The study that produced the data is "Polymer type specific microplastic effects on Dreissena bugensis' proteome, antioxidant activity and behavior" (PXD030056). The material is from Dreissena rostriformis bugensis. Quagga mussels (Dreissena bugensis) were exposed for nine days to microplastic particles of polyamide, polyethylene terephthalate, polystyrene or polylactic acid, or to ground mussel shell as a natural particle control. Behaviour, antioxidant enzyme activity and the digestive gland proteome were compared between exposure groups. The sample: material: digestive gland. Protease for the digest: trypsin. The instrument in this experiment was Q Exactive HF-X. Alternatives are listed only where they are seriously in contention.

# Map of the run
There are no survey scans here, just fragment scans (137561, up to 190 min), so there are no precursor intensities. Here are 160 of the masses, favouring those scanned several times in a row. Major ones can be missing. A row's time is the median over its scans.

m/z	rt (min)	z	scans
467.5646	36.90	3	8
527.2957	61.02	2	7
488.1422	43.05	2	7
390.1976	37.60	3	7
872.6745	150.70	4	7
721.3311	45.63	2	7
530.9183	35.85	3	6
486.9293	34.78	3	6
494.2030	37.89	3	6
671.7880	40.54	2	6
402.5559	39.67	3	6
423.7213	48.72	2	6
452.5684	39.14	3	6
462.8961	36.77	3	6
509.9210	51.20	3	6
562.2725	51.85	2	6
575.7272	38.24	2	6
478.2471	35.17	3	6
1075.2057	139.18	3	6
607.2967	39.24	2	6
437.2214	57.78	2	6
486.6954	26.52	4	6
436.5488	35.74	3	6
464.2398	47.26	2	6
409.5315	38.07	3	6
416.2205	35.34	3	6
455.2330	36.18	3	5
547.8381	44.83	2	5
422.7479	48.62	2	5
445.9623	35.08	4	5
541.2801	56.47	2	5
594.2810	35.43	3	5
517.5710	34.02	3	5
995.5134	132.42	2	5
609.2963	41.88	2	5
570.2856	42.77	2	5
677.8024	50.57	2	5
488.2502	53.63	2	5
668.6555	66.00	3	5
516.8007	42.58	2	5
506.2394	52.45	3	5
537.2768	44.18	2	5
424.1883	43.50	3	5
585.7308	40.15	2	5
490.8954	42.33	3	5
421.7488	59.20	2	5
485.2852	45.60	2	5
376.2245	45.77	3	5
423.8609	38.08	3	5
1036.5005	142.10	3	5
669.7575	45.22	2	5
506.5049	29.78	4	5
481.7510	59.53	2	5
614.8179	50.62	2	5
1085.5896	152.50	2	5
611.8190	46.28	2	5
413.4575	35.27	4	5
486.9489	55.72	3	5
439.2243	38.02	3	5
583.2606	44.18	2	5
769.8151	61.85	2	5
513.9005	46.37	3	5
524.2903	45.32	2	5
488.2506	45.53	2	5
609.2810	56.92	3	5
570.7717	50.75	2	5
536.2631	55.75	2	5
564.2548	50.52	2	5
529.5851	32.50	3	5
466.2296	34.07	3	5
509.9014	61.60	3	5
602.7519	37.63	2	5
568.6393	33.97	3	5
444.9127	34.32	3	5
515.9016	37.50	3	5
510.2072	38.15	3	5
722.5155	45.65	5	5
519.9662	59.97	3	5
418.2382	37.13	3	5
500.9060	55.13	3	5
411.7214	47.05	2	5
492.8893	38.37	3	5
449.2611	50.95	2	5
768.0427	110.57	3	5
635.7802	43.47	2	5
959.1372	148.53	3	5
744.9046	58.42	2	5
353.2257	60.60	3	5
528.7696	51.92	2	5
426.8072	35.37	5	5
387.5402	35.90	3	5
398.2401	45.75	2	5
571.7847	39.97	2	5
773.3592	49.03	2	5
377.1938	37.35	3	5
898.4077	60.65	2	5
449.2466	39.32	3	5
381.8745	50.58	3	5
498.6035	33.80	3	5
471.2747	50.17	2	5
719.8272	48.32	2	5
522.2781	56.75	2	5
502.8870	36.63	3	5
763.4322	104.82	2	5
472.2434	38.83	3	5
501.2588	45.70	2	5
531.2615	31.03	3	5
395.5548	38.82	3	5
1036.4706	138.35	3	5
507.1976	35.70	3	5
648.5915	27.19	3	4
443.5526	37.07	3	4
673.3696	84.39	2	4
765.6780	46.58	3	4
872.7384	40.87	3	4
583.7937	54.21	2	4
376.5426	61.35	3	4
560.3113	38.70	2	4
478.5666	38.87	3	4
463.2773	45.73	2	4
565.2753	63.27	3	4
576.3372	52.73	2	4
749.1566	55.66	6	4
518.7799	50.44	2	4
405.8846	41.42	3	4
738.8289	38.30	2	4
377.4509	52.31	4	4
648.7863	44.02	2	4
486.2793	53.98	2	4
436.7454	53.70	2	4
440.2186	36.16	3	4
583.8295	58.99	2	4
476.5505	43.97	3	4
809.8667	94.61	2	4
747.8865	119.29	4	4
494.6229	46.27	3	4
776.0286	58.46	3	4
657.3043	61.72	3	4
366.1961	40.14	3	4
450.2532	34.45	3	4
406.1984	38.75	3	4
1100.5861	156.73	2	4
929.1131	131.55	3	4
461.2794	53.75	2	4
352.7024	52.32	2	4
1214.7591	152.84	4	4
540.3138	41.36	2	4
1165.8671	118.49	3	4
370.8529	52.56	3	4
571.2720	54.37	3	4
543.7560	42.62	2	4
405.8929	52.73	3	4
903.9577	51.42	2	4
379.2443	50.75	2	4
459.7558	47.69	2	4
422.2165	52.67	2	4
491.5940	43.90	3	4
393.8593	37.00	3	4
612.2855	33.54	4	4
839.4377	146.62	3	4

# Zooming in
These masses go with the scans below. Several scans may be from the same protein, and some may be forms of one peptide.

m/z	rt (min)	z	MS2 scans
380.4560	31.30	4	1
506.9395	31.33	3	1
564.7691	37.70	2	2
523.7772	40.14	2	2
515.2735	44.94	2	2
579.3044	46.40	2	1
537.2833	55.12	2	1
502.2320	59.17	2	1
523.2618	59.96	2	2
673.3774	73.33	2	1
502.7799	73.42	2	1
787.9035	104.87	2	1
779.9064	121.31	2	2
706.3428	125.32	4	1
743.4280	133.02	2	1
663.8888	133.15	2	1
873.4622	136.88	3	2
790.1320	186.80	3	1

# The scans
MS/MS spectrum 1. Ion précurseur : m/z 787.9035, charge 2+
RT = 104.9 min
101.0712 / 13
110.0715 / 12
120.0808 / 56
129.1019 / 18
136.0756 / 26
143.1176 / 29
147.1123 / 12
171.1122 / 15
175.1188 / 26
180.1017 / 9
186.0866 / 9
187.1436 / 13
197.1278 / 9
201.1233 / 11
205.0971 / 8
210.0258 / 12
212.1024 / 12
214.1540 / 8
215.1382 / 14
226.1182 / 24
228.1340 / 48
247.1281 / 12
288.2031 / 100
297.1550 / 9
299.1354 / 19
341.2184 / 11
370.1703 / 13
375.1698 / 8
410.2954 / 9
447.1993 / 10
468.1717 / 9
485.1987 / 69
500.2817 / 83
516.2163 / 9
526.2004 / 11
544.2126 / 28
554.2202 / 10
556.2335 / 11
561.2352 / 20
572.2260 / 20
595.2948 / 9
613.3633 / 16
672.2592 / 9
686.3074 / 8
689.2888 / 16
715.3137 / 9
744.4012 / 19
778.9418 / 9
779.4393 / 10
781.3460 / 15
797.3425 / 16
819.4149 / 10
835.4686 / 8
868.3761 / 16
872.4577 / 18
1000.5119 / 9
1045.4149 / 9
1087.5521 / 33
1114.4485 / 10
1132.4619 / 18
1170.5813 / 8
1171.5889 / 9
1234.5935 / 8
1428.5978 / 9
Putative peptide: LNLM(ox)SQQMIPDLR (prob. 0.99)
Source protein: V-type proton ATPase subunit E (DPMN_054015, A0A9D4HSQ5, Dreissena polymorpha)
Assigned peaks: imm(Q) 101.07, y1 175.12, b2 228.13, y2 288.20, b3 341.22, int. NLM(ox) 375.17, y4 500.28, y5 613.36, b6-NH3 686.31, y6 744.40, y7 872.46, y8 1000.51, y9 1087.55, y10 1234.59

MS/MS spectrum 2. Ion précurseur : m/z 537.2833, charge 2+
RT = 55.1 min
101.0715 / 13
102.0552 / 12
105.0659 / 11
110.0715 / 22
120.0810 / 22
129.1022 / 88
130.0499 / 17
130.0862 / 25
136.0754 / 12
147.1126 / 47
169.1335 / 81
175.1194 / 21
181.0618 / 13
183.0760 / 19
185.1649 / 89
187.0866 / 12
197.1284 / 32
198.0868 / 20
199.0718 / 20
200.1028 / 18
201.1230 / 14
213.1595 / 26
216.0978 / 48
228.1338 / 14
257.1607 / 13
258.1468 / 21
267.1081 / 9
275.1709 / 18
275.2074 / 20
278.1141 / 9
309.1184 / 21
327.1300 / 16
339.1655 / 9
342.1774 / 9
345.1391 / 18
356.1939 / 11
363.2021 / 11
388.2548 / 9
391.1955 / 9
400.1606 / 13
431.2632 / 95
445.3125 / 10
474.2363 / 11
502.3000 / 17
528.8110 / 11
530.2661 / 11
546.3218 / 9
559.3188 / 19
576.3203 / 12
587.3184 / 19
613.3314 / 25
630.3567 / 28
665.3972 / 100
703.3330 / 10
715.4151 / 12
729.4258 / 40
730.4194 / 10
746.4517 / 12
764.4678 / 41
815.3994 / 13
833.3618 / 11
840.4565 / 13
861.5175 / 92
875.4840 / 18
Putative peptide: (ac)-SSQVQNLQK (prob. 0.99)
Source protein: Guanine nucleotide-binding protein subunit gamma (DPMN_000919, A0A9D4RSB3, Dreissena polymorpha)
Assigned peaks: imm(Q) 101.07, a1 102.06, y1-H2O 129.10, b1 130.05, y1-NH3 130.09, y1 147.11, b2-H2O 199.07, y2-H2O 257.16, y2-NH3 258.15, y2 275.17, b3-H2O 327.13, int. VQN 342.18, b3 345.14, int. QVQ 356.19, y3 388.25, y4 502.30, y5-NH3 613.33, y5 630.36, y6 729.43, y7-NH3 840.46

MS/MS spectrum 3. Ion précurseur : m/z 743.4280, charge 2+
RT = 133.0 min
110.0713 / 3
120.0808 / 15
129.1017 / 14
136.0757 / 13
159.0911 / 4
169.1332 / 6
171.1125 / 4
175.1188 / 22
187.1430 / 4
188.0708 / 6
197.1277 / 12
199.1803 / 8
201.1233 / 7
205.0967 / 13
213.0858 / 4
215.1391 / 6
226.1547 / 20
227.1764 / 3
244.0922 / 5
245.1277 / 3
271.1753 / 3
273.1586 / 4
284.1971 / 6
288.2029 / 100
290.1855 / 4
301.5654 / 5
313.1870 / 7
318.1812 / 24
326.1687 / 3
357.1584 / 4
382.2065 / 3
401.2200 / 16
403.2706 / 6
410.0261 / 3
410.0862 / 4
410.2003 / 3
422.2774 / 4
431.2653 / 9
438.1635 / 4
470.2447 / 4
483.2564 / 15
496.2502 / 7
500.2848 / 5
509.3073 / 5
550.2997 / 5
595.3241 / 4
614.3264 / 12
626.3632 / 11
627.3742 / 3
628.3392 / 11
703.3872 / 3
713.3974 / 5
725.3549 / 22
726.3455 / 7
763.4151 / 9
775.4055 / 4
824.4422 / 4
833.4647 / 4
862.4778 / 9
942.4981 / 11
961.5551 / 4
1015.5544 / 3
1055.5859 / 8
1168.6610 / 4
Putative peptide: FGILLTQSPKPVW (prob. 0.99)
Source protein: H/ACA ribonucleoprotein complex subunit 3 (DPMN_057499, A0A9D4HE88, Dreissena polymorpha)
Assigned peaks: imm(F) 120.08, imm(W) 159.09, b2 205.10, int. GIL 284.20, a3 290.19, int. SPK 313.19, b3 318.18, y3 401.22, a4 403.27, int. PKPV 422.28, b4 431.27, y5 626.36, y6 713.40, y8 942.50, y9 1055.59, y10 1168.66

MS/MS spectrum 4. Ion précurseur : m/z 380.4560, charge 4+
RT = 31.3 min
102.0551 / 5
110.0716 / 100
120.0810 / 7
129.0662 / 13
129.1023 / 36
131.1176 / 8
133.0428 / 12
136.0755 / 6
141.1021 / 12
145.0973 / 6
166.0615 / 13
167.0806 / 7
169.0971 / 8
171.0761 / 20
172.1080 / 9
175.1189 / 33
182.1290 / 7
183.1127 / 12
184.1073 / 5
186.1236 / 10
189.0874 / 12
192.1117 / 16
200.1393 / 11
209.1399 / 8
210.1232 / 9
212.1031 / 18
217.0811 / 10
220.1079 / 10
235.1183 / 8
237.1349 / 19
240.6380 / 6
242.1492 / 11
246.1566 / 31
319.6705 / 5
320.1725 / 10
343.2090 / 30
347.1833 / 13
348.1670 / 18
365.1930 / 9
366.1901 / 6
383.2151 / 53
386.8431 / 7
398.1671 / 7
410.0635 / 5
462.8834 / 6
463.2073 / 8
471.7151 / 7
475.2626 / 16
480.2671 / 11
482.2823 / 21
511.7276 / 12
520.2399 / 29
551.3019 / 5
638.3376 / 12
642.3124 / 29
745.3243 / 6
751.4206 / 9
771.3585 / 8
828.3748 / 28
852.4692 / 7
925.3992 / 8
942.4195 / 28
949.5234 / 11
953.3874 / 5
Putative peptide: ADPAGRPTLSAHPAR at M+2 (prob. 0.99)
Source protein: H/ACA ribonucleoprotein complex subunit 3 (DPMN_057499, A0A9D4HE88, Dreissena polymorpha)
Assigned peaks: imm(H) 110.07, y3++ 172.11, y1 175.12, y4++ 240.64, y2 246.16, y6++ 319.67, y6++ isotope 320.17, y3 343.21, y9++ 475.26, y4 480.27, y5 551.30, y6 638.34, y7 751.42, y8 852.47, y9 949.52

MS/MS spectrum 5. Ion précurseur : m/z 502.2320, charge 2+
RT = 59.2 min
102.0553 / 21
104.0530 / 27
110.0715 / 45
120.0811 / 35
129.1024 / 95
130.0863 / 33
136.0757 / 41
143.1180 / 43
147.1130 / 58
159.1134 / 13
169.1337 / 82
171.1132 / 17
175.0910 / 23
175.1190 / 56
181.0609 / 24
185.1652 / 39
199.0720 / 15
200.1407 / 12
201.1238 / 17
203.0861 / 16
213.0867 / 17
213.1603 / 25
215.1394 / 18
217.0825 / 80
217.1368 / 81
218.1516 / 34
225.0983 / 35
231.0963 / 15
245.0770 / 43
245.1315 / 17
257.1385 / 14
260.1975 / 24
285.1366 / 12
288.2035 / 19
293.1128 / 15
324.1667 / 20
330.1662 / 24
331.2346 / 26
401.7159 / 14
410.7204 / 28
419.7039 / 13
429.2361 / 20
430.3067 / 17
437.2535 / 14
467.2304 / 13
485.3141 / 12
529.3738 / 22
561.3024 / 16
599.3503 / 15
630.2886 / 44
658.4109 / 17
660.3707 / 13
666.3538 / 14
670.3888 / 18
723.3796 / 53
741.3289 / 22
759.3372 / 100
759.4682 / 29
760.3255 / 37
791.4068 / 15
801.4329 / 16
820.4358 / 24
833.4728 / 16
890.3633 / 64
Putative peptide: IMEYYER (prob. 0.99)
Source protein: V-type proton ATPase subunit E (DPMN_054015, A0A9D4HSQ5, Dreissena polymorpha)
Assigned peaks: imm(E) 102.06, imm(M) 104.05, imm(Y) 136.08, y1 175.12, a2 217.14, b2 245.13, y3 467.23, y4 630.29, y5-H2O 741.33, y5 759.34, y6 890.36

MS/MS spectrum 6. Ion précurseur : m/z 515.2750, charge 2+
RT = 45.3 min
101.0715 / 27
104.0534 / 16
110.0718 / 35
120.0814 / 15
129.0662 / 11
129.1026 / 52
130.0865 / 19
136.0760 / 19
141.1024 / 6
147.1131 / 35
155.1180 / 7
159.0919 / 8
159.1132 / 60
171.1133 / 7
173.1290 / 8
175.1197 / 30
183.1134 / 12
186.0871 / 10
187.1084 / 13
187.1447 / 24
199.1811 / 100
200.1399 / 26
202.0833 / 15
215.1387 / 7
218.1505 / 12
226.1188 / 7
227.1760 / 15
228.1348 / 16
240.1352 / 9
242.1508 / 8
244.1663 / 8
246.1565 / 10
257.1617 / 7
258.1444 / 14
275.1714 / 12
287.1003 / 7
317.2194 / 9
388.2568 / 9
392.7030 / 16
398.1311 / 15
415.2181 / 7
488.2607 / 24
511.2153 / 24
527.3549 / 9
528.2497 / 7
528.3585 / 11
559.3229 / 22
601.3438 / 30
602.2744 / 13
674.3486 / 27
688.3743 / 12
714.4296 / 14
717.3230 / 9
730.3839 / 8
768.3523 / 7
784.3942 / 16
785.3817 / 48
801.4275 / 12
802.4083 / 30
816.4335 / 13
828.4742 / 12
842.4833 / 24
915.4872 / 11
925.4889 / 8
Putative peptide: NSNLLNQAR (prob. 0.90)
Source protein: V-type proton ATPase subunit E (DPMN_054015, A0A9D4HSQ5, Dreissena polymorpha)
Assigned peaks: imm(Q) 101.07, y1 175.12, b2 202.08, y2 246.16, y4 488.26, y5 601.34, y6 714.43, b7 784.39, y7 828.47

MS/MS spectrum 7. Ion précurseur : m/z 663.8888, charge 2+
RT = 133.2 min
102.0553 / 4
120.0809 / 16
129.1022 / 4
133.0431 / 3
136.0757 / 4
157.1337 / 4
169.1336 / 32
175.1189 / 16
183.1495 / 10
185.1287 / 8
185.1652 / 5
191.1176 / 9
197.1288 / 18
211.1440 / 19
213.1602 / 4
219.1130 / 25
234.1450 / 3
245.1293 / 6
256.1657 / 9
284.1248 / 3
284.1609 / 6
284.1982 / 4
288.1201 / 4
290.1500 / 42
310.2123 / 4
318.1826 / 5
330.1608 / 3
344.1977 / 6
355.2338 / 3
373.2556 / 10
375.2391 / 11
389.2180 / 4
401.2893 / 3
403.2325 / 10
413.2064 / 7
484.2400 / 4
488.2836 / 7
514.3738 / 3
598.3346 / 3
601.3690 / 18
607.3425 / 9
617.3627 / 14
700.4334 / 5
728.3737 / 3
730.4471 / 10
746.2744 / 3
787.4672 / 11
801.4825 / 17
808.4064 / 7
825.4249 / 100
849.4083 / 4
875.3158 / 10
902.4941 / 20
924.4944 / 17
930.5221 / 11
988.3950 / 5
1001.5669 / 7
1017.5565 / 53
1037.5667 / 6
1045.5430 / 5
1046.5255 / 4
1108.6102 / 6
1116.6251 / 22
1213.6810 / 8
Putative peptide: IPVSEAISEILR (prob. 0.90)
Source protein: Guanine nucleotide-binding protein subunit gamma (DPMN_000919, A0A9D4RSB3, Dreissena polymorpha)
Assigned peaks: imm(E) 102.06, y1 175.12, a2 183.15, b2 211.14, int. PVS 284.16, int. SEA 288.12, b3 310.21, y3 401.29, int. PVSEA 484.24, y11-H2O++ 598.33, y11++ 607.34, y5 617.36, y6 730.45, y7 801.48, y8 930.52, y9 1017.56, y10 1116.63, y11 1213.68

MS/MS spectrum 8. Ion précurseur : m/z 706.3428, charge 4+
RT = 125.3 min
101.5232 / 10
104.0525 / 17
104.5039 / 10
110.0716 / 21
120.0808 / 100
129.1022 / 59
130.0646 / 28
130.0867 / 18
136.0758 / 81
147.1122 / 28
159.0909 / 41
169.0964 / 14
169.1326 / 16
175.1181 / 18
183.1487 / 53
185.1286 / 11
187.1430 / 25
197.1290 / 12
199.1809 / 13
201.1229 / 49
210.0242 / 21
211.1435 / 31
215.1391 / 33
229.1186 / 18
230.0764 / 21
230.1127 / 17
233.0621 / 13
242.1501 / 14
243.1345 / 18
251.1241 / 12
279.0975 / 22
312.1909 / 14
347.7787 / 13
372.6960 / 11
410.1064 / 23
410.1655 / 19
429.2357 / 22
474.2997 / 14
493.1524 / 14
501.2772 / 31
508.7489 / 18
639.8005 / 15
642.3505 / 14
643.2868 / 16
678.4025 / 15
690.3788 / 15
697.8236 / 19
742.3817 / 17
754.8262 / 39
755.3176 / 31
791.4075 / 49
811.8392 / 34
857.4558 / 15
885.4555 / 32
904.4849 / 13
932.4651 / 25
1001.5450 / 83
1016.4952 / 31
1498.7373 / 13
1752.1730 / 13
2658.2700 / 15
Putative peptide: unassigned

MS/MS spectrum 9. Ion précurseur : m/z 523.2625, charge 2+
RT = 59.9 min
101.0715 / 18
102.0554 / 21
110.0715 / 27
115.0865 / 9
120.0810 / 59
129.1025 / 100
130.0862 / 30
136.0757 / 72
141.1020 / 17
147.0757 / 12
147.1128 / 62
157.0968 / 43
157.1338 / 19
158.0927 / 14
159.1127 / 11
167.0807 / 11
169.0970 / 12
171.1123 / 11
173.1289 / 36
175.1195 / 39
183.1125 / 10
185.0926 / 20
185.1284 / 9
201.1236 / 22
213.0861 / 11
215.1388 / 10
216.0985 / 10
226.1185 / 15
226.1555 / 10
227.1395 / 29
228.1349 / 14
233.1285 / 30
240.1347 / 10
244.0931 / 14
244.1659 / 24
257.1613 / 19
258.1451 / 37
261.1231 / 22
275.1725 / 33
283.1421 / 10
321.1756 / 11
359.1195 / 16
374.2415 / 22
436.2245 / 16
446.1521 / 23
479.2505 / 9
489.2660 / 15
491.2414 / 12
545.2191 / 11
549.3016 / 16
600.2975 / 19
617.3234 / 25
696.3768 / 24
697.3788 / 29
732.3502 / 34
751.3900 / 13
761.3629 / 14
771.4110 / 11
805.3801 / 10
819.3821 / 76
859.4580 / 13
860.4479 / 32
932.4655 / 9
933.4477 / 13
Putative peptide: (ac)-ALSDQDVQK (prob. 0.99)
Source protein: V-type proton ATPase subunit E (DPMN_054015, A0A9D4HSQ5, Dreissena polymorpha)
Assigned peaks: imm(Q) 101.07, y1-H2O 129.10, y1-NH3 130.09, y1 147.11, b2 227.14, y2-H2O 257.16, y2-NH3 258.15, y2 275.17, int. DQD 359.12, y3 374.24, int. SDQD 446.15, y4 489.27, y5-NH3 600.30, y5 617.32, y6 732.35, y7 819.38, y8 932.47

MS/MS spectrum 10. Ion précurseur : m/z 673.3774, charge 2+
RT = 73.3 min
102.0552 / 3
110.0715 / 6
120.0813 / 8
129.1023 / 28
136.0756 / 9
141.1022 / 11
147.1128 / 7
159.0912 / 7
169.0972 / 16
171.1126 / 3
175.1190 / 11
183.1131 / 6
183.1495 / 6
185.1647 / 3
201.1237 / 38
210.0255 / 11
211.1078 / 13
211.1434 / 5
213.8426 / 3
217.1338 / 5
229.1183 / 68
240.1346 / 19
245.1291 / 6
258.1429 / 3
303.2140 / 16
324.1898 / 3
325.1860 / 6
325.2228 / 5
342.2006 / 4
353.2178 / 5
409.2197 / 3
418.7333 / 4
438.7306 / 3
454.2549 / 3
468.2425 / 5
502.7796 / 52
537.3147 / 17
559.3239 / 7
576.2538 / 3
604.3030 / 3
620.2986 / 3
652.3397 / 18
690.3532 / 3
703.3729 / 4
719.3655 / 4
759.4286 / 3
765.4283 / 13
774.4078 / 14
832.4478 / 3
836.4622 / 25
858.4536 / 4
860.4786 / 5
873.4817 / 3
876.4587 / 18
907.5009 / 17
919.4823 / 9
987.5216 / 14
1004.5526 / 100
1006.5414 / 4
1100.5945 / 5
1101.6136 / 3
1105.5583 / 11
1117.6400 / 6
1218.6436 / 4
Putative peptide: EVIPAAIDAYRK (prob. 0.99)
Source protein: V-type proton ATPase subunit E (DPMN_054015, A0A9D4HSQ5, Dreissena polymorpha)
Assigned peaks: a1 102.06, y1-H2O 129.10, imm(Y) 136.08, int. PA-CO 141.10, y1 147.11, int. PA 169.10, int. IP-CO 183.15, a2 201.12, b2-H2O 211.11, int. IP 211.14, b2 229.12, int. PAA 240.13, y2 303.21, b3-H2O 324.19, b3 342.20, int. IPAA 353.22, y7++ 418.73, y8++ 454.25, int. PAAID 468.24, y9++ 502.78, y4 537.31, y10++ 559.32, y5 652.34, y6 765.43, y7 836.46, y8 907.50, y9-NH3 987.52, y9 1004.55, y10 1117.64

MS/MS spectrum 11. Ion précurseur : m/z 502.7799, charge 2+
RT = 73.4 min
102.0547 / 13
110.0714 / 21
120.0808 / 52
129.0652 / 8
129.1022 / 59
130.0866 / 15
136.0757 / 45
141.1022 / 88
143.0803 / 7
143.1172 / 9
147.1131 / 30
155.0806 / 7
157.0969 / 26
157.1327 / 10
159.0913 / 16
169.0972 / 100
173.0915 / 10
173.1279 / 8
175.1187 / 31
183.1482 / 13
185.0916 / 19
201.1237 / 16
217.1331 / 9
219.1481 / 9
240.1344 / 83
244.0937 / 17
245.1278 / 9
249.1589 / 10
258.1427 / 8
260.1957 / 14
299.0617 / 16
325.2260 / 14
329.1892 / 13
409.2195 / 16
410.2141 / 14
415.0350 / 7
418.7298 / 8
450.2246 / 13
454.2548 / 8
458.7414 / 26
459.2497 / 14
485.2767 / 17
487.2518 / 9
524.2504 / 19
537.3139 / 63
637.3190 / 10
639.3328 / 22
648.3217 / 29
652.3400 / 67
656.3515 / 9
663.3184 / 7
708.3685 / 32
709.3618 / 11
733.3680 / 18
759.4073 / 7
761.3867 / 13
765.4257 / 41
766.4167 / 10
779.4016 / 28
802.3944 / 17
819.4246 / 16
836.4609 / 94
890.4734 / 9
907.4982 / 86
Against scan 10, this peptide measures about 341.19 Da lighter. Recurring here: scan 10's y1, y4, y5, y6, y7, y7++, y8 and y8++.
Putative peptide: PAAIDAYRK (prob. 0.99)
Source protein: V-type proton ATPase subunit E (DPMN_054015, A0A9D4HSQ5, Dreissena polymorpha)
Assigned peaks: y1-H2O 129.10, y1-NH3 130.09, imm(Y) 136.08, a2 141.10, int. AA 143.08, y1 147.11, b2 169.10, b3 240.13, y7++ 418.73, y8++ 454.25, y4 537.31, y5 652.34, y6 765.43, y7 836.46, y8-NH3 890.47, y8 907.50

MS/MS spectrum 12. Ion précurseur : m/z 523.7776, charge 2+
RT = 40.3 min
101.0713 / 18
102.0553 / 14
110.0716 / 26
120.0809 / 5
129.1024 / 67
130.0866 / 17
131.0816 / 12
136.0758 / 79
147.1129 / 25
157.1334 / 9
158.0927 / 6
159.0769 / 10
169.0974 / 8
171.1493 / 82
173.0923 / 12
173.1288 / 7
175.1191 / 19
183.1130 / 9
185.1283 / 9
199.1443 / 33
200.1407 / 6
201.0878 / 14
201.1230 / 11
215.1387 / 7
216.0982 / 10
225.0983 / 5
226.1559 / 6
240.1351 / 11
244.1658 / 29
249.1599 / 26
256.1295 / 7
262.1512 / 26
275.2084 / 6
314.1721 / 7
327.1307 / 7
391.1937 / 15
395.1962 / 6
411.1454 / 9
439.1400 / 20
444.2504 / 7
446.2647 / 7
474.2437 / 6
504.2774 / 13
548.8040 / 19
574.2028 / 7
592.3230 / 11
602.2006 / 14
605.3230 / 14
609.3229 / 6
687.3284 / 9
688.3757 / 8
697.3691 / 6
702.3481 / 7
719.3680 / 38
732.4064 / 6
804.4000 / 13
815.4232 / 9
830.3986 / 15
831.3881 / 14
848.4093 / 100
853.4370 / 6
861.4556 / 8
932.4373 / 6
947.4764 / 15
Putative peptide: VVENTLESR (prob. 0.99)
Source protein: V-type proton ATPase subunit E (DPMN_054015, A0A9D4HSQ5, Dreissena polymorpha)
Assigned peaks: imm(E) 102.06, y1-NH3 158.09, a2 171.15, y1 175.12, b2 199.14, y2 262.15, y3 391.19, y8++ 474.24, y4 504.28, y5 605.32, y6-NH3 702.35, y6 719.37, y7-H2O 830.40, y7-NH3 831.39, y7 848.41, y8 947.48

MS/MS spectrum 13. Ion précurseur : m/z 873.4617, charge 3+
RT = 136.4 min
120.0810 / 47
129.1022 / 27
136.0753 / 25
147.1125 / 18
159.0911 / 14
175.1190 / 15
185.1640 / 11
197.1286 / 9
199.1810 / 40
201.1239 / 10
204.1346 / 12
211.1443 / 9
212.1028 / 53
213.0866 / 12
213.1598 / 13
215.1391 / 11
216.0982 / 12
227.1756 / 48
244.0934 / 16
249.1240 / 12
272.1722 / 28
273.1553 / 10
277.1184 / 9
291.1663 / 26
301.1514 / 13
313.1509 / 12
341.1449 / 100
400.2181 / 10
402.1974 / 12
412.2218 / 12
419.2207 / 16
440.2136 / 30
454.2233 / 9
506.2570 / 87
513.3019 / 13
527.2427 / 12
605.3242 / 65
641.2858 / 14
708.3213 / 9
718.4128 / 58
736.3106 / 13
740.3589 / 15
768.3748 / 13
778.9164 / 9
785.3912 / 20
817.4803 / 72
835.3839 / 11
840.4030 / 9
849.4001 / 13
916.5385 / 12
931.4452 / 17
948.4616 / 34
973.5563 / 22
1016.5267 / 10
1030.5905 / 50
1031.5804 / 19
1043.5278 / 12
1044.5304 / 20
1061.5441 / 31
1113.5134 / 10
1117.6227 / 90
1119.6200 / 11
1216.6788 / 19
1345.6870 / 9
Putative peptide: LLVDTENYLPNEVSGGVVLVSQSGK at M+1 (prob. 0.99)
Source protein: V-type proton ATPase subunit E (DPMN_054015, A0A9D4HSQ5, Dreissena polymorpha)
Assigned peaks: y1-H2O 129.10, imm(Y) 136.08, y1 147.11, int. LV-CO 185.16, a2 199.18, y2 204.13, int. LP 211.14, int. PN 212.10, int. LV 213.16, int. SQ 216.10, b2 227.18, int. EN 244.09, y3-H2O 273.16, y3 291.17, int. VSGG 301.15, int. PNE 341.14, y4-NH3 402.20, y4 419.22, int. PNEV 440.21, y5 506.26, int. PNEVS 527.24, y6 605.32, y7 718.41, b7-NH3 768.37, y16++ 778.92, b7 785.39, y8 817.48, y9 916.54, b8-NH3 931.45, b8 948.46, y10 973.56, y11 1030.59, b9-H2O 1043.53, b9-NH3 1044.53, b9 1061.54, y12 1117.62, y13 1216.68

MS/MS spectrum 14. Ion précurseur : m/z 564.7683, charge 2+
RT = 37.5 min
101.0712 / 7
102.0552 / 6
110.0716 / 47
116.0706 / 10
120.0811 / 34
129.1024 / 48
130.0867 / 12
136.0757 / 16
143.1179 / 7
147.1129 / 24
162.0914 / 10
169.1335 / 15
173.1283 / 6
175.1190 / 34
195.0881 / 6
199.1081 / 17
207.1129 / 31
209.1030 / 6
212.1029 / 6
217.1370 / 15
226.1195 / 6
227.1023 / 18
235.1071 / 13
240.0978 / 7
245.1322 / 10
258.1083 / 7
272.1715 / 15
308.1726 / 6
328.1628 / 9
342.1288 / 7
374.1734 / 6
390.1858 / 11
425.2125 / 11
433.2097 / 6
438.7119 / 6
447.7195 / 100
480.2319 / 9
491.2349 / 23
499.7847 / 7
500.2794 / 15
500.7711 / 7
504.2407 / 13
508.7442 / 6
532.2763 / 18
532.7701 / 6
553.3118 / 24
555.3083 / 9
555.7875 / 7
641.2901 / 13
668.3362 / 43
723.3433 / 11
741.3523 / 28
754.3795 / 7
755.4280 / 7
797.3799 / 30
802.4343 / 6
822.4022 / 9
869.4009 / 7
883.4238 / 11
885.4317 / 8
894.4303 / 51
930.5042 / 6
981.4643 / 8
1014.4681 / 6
Putative peptide: FSPEDKYSR (prob. 0.99)
Source protein: H/ACA ribonucleoprotein complex subunit 3 (DPMN_057499, A0A9D4HE88, Dreissena polymorpha)
Assigned peaks: imm(E) 102.06, imm(F) 120.08, imm(Y) 136.08, y1 175.12, int. PE-CO 199.11, a2 207.11, int. PE 227.10, b2 235.11, int. PED 342.13, y6-H2O++ 390.19, y3 425.21, y7-H2O++ 438.71, y7++ 447.72, y8++ 491.23, y4 553.31, y5 668.34, y6 797.38, y7 894.43, y8 981.46
Likely co-fragmented peptide: LMELHGEGGGK/2 at m/z 564.28, with y1 147.11, b2 245.13, b3 374.17, y6 504.24, y8 754.38, y9 883.42, y10 1014.47

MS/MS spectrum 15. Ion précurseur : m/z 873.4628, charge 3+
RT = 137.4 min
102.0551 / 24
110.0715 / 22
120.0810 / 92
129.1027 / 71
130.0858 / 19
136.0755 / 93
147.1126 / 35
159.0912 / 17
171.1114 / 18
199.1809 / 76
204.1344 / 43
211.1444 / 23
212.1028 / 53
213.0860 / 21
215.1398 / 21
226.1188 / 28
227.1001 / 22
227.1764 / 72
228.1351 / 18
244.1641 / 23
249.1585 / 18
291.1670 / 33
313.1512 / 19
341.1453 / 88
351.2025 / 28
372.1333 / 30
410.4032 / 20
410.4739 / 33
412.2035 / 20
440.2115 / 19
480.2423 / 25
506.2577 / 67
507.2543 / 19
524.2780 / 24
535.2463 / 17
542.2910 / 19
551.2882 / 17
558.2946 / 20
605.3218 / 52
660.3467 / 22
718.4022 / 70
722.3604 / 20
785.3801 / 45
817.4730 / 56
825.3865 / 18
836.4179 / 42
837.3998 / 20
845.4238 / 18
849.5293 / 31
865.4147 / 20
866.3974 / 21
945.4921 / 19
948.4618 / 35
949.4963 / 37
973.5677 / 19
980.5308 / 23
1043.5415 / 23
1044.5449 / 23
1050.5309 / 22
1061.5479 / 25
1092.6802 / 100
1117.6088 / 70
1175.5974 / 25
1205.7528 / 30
Putative peptide: LLVDTENYLPNEVSGGVVLVSQSGK at M+1 (prob. 0.95)
Source protein: V-type proton ATPase subunit E (DPMN_054015, A0A9D4HSQ5, Dreissena polymorpha)
Assigned peaks: imm(E) 102.06, y1-H2O 129.10, y1-NH3 130.09, imm(Y) 136.08, y1 147.11, a2 199.18, y2 204.13, b2 227.18, y3 291.17, int. PNE 341.15, int. PNEV 440.21, y5 506.26, y6 605.32, y7 718.40, y8 817.47, b8 948.46, y10 973.57, b9-H2O 1043.54, b9-NH3 1044.54, b9 1061.55, y12 1117.61

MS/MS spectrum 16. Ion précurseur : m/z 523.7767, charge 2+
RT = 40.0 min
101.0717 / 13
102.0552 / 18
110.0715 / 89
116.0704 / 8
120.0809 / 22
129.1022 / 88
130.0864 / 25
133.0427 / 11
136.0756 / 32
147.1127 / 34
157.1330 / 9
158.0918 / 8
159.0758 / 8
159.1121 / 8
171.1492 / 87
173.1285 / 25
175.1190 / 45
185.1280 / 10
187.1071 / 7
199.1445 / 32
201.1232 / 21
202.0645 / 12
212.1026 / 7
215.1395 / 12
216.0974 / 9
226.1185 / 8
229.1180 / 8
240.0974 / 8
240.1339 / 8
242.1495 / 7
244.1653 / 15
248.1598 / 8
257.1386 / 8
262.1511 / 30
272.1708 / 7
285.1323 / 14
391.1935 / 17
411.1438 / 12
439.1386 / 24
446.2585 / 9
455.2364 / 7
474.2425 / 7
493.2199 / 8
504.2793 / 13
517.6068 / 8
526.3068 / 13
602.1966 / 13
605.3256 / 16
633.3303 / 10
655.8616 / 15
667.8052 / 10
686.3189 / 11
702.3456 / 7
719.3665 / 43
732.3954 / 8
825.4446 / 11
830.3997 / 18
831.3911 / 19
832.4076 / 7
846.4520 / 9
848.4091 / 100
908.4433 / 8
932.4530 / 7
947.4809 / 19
Same precursor as scan 12 and at about the same time. Shared peaks include that scan's y2, y3, y4, y5, y6, y7, y8 and y8++.
Putative peptide: VVENTLESR (prob. 0.99)
Source protein: V-type proton ATPase subunit E (DPMN_054015, A0A9D4HSQ5, Dreissena polymorpha)
Assigned peaks: imm(E) 102.06, y1-NH3 158.09, a2 171.15, y1 175.12, b2 199.14, y2 262.15, y3 391.19, y8++ 474.24, y4 504.28, y5 605.33, y6-NH3 702.35, y6 719.37, y7-H2O 830.40, y7-NH3 831.39, y7 848.41, y8 947.48

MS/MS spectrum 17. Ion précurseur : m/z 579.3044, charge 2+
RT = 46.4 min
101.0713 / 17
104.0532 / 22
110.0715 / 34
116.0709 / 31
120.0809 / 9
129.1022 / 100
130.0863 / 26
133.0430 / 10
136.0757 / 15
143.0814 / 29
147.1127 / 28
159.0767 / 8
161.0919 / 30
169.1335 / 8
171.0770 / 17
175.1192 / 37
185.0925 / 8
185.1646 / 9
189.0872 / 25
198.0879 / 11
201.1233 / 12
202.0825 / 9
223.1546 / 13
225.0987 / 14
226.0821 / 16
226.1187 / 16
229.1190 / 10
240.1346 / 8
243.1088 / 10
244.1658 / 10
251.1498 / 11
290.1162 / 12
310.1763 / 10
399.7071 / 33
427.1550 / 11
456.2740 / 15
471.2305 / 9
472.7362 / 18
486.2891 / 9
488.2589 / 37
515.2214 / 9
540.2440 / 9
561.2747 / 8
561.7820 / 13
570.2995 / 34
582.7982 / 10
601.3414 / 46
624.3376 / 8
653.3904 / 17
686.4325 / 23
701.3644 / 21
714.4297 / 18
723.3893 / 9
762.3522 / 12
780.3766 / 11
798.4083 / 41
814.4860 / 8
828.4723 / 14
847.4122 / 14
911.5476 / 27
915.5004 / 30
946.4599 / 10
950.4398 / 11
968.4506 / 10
Relative to scan 6, this peptide measures about 128.06 Da heavier. Recurring here: scan 6's y1, y4, y5, y6 and y7.
Putative peptide: QNSNLLNQAR (prob. 0.99)
Source protein: V-type proton ATPase subunit E (DPMN_054015, A0A9D4HSQ5, Dreissena polymorpha)
Assigned peaks: a1 101.07, y1 175.12, b2-H2O 225.10, b2-NH3 226.08, b2 243.11, b4-NH3 427.16, y4-NH3 471.23, y4 488.26, b5-NH3 540.24, prec-H2O++ 570.30, y5 601.34, y6 714.43, y7 828.47, y8 915.50

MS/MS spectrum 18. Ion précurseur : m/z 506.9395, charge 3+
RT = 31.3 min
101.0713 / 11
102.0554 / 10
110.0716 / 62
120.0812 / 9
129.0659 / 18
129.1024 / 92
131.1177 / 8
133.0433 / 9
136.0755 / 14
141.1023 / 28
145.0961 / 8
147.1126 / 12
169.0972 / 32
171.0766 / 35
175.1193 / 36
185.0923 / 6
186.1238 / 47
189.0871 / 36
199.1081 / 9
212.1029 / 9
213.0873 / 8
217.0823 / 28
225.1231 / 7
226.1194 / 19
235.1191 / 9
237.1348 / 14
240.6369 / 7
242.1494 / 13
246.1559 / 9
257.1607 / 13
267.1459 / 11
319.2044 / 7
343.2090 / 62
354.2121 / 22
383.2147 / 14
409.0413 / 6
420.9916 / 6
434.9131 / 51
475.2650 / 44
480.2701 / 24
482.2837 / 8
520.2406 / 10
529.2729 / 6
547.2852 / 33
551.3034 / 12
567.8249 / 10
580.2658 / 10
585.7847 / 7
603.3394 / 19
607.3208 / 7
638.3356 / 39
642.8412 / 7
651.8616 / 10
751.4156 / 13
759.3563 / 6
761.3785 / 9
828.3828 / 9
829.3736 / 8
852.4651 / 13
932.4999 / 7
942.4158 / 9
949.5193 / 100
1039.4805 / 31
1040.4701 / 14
Putative peptide: ADPAGRPTLSAHPAR at M+2 (prob. 0.99)
Source protein: H/ACA ribonucleoprotein complex subunit 3 (DPMN_057499, A0A9D4HE88, Dreissena polymorpha)
Assigned peaks: imm(H) 110.07, y1 175.12, int. PAG 226.12, y4++ 240.64, y2 246.16, y3 343.21, y9++ 475.27, y4 480.27, y5 551.30, int. PTLSAH 607.32, y6 638.34, y7 751.42, y8 852.47, y9-NH3 932.50, y9 949.52

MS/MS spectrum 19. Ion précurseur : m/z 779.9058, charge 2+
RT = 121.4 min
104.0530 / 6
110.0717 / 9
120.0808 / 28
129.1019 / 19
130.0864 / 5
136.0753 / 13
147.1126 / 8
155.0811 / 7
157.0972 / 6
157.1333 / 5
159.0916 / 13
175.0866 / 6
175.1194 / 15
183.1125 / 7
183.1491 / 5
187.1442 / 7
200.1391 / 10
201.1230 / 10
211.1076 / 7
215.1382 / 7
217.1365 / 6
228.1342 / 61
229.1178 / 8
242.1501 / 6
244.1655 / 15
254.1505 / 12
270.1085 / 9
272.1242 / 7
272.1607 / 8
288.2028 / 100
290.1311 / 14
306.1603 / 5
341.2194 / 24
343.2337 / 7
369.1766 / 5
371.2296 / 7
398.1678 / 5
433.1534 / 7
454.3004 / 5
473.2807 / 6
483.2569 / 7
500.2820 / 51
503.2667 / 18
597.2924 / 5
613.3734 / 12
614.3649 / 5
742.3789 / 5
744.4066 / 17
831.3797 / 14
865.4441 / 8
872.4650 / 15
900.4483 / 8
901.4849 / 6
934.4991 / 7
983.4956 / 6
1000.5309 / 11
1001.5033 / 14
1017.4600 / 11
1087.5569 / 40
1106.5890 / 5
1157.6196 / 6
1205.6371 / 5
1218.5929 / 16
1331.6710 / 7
Against scan 1, this peptide measures about 16.00 Da lighter. Shared peaks include scan 1's y1, y2, y4, y5, y6, y7, y8 and y9. Moved by the same mass: that scan's y10 to 1218.59.
Putative peptide: LNLMSQQMIPDLR (prob. 0.99)
Source protein: V-type proton ATPase subunit E (DPMN_054015, A0A9D4HSQ5, Dreissena polymorpha)
Assigned peaks: imm(M) 104.05, y1 175.12, a2 200.14, int. DL-CO 201.12, b2-NH3 211.11, b2 228.13, int. DL 229.12, y2 288.20, b3 341.22, y4-NH3 483.26, y4 500.28, y5 613.37, y6 744.41, y7 872.47, y8-NH3 983.50, y8 1000.53, y9 1087.56, y10 1218.59, y11 1331.67

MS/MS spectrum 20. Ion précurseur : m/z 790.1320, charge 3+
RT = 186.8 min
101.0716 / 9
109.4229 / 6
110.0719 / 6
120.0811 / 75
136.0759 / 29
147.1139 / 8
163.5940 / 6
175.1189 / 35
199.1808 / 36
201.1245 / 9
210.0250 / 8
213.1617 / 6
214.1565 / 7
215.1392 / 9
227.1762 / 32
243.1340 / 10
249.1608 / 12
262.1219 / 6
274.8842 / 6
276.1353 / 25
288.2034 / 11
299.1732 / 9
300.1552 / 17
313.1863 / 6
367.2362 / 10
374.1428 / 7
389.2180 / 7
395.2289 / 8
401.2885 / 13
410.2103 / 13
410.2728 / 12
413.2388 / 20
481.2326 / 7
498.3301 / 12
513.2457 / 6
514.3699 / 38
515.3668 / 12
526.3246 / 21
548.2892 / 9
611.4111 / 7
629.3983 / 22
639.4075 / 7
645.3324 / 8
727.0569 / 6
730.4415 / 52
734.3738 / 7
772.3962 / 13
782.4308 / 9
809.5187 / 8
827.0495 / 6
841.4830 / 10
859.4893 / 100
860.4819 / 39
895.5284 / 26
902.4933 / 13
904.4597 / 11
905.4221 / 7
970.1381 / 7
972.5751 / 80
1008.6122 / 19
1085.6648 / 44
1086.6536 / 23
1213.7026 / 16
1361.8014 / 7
Putative peptide: not identified

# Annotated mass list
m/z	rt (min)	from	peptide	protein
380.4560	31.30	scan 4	ADPAGRPTLSAHPAR at M+2	H/ACA ribonucleoprotein complex subunit 3 (A0A9D4HE88)
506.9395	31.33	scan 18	ADPAGRPTLSAHPAR at M+2	H/ACA ribonucleoprotein complex subunit 3 (A0A9D4HE88)
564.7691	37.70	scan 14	FSPEDKYSR	H/ACA ribonucleoprotein complex subunit 3 (A0A9D4HE88)
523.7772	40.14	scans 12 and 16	VVENTLESR	V-type proton ATPase subunit E (A0A9D4HSQ5)
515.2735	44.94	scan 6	NSNLLNQAR	V-type proton ATPase subunit E (A0A9D4HSQ5)
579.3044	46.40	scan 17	QNSNLLNQAR	V-type proton ATPase subunit E (A0A9D4HSQ5)
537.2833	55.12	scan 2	(ac)-SSQVQNLQK	Guanine nucleotide-binding protein subunit gamma (A0A9D4RSB3)
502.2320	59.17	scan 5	IMEYYER	V-type proton ATPase subunit E (A0A9D4HSQ5)
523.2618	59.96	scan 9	(ac)-ALSDQDVQK	V-type proton ATPase subunit E (A0A9D4HSQ5)
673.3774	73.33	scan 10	EVIPAAIDAYRK	V-type proton ATPase subunit E (A0A9D4HSQ5)
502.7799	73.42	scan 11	PAAIDAYRK	V-type proton ATPase subunit E (A0A9D4HSQ5)
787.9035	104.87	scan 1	LNLM(ox)SQQMIPDLR	V-type proton ATPase subunit E (A0A9D4HSQ5)
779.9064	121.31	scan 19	LNLMSQQMIPDLR	V-type proton ATPase subunit E (A0A9D4HSQ5)
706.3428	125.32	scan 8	no label	-
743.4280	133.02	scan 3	FGILLTQSPKPVW	H/ACA ribonucleoprotein complex subunit 3 (A0A9D4HE88)
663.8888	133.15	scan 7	IPVSEAISEILR	Guanine nucleotide-binding protein subunit gamma (A0A9D4RSB3)
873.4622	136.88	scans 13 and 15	LLVDTENYLPNEVSGGVVLVSQSGK at M+1	V-type proton ATPase subunit E (A0A9D4HSQ5)
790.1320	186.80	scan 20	no label	-

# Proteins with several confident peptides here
- Scans 1, 5, 6, 9, 10, 11, 12, 13, 15, 16, 17 and 19: 9 peptides of V-type proton ATPase subunit E (DPMN_054015, A0A9D4HSQ5, Dreissena polymorpha). These scans cover residues 2-10, 53-59, 71-80, 146-157, 167-191 and 193-214 of its 228 residues.
- Scans 2 and 7: 2 peptides of Guanine nucleotide-binding protein subunit gamma (DPMN_000919, A0A9D4RSB3, Dreissena polymorpha). These scans cover residues 2-10 and 24-35 of its 66 residues.
- Scans 3, 4, 14 and 18: 3 peptides of H/ACA ribonucleoprotein complex subunit 3 (DPMN_057499, A0A9D4HE88, Dreissena polymorpha). These scans cover residues 20-43 and 52-64 of its 64 residues.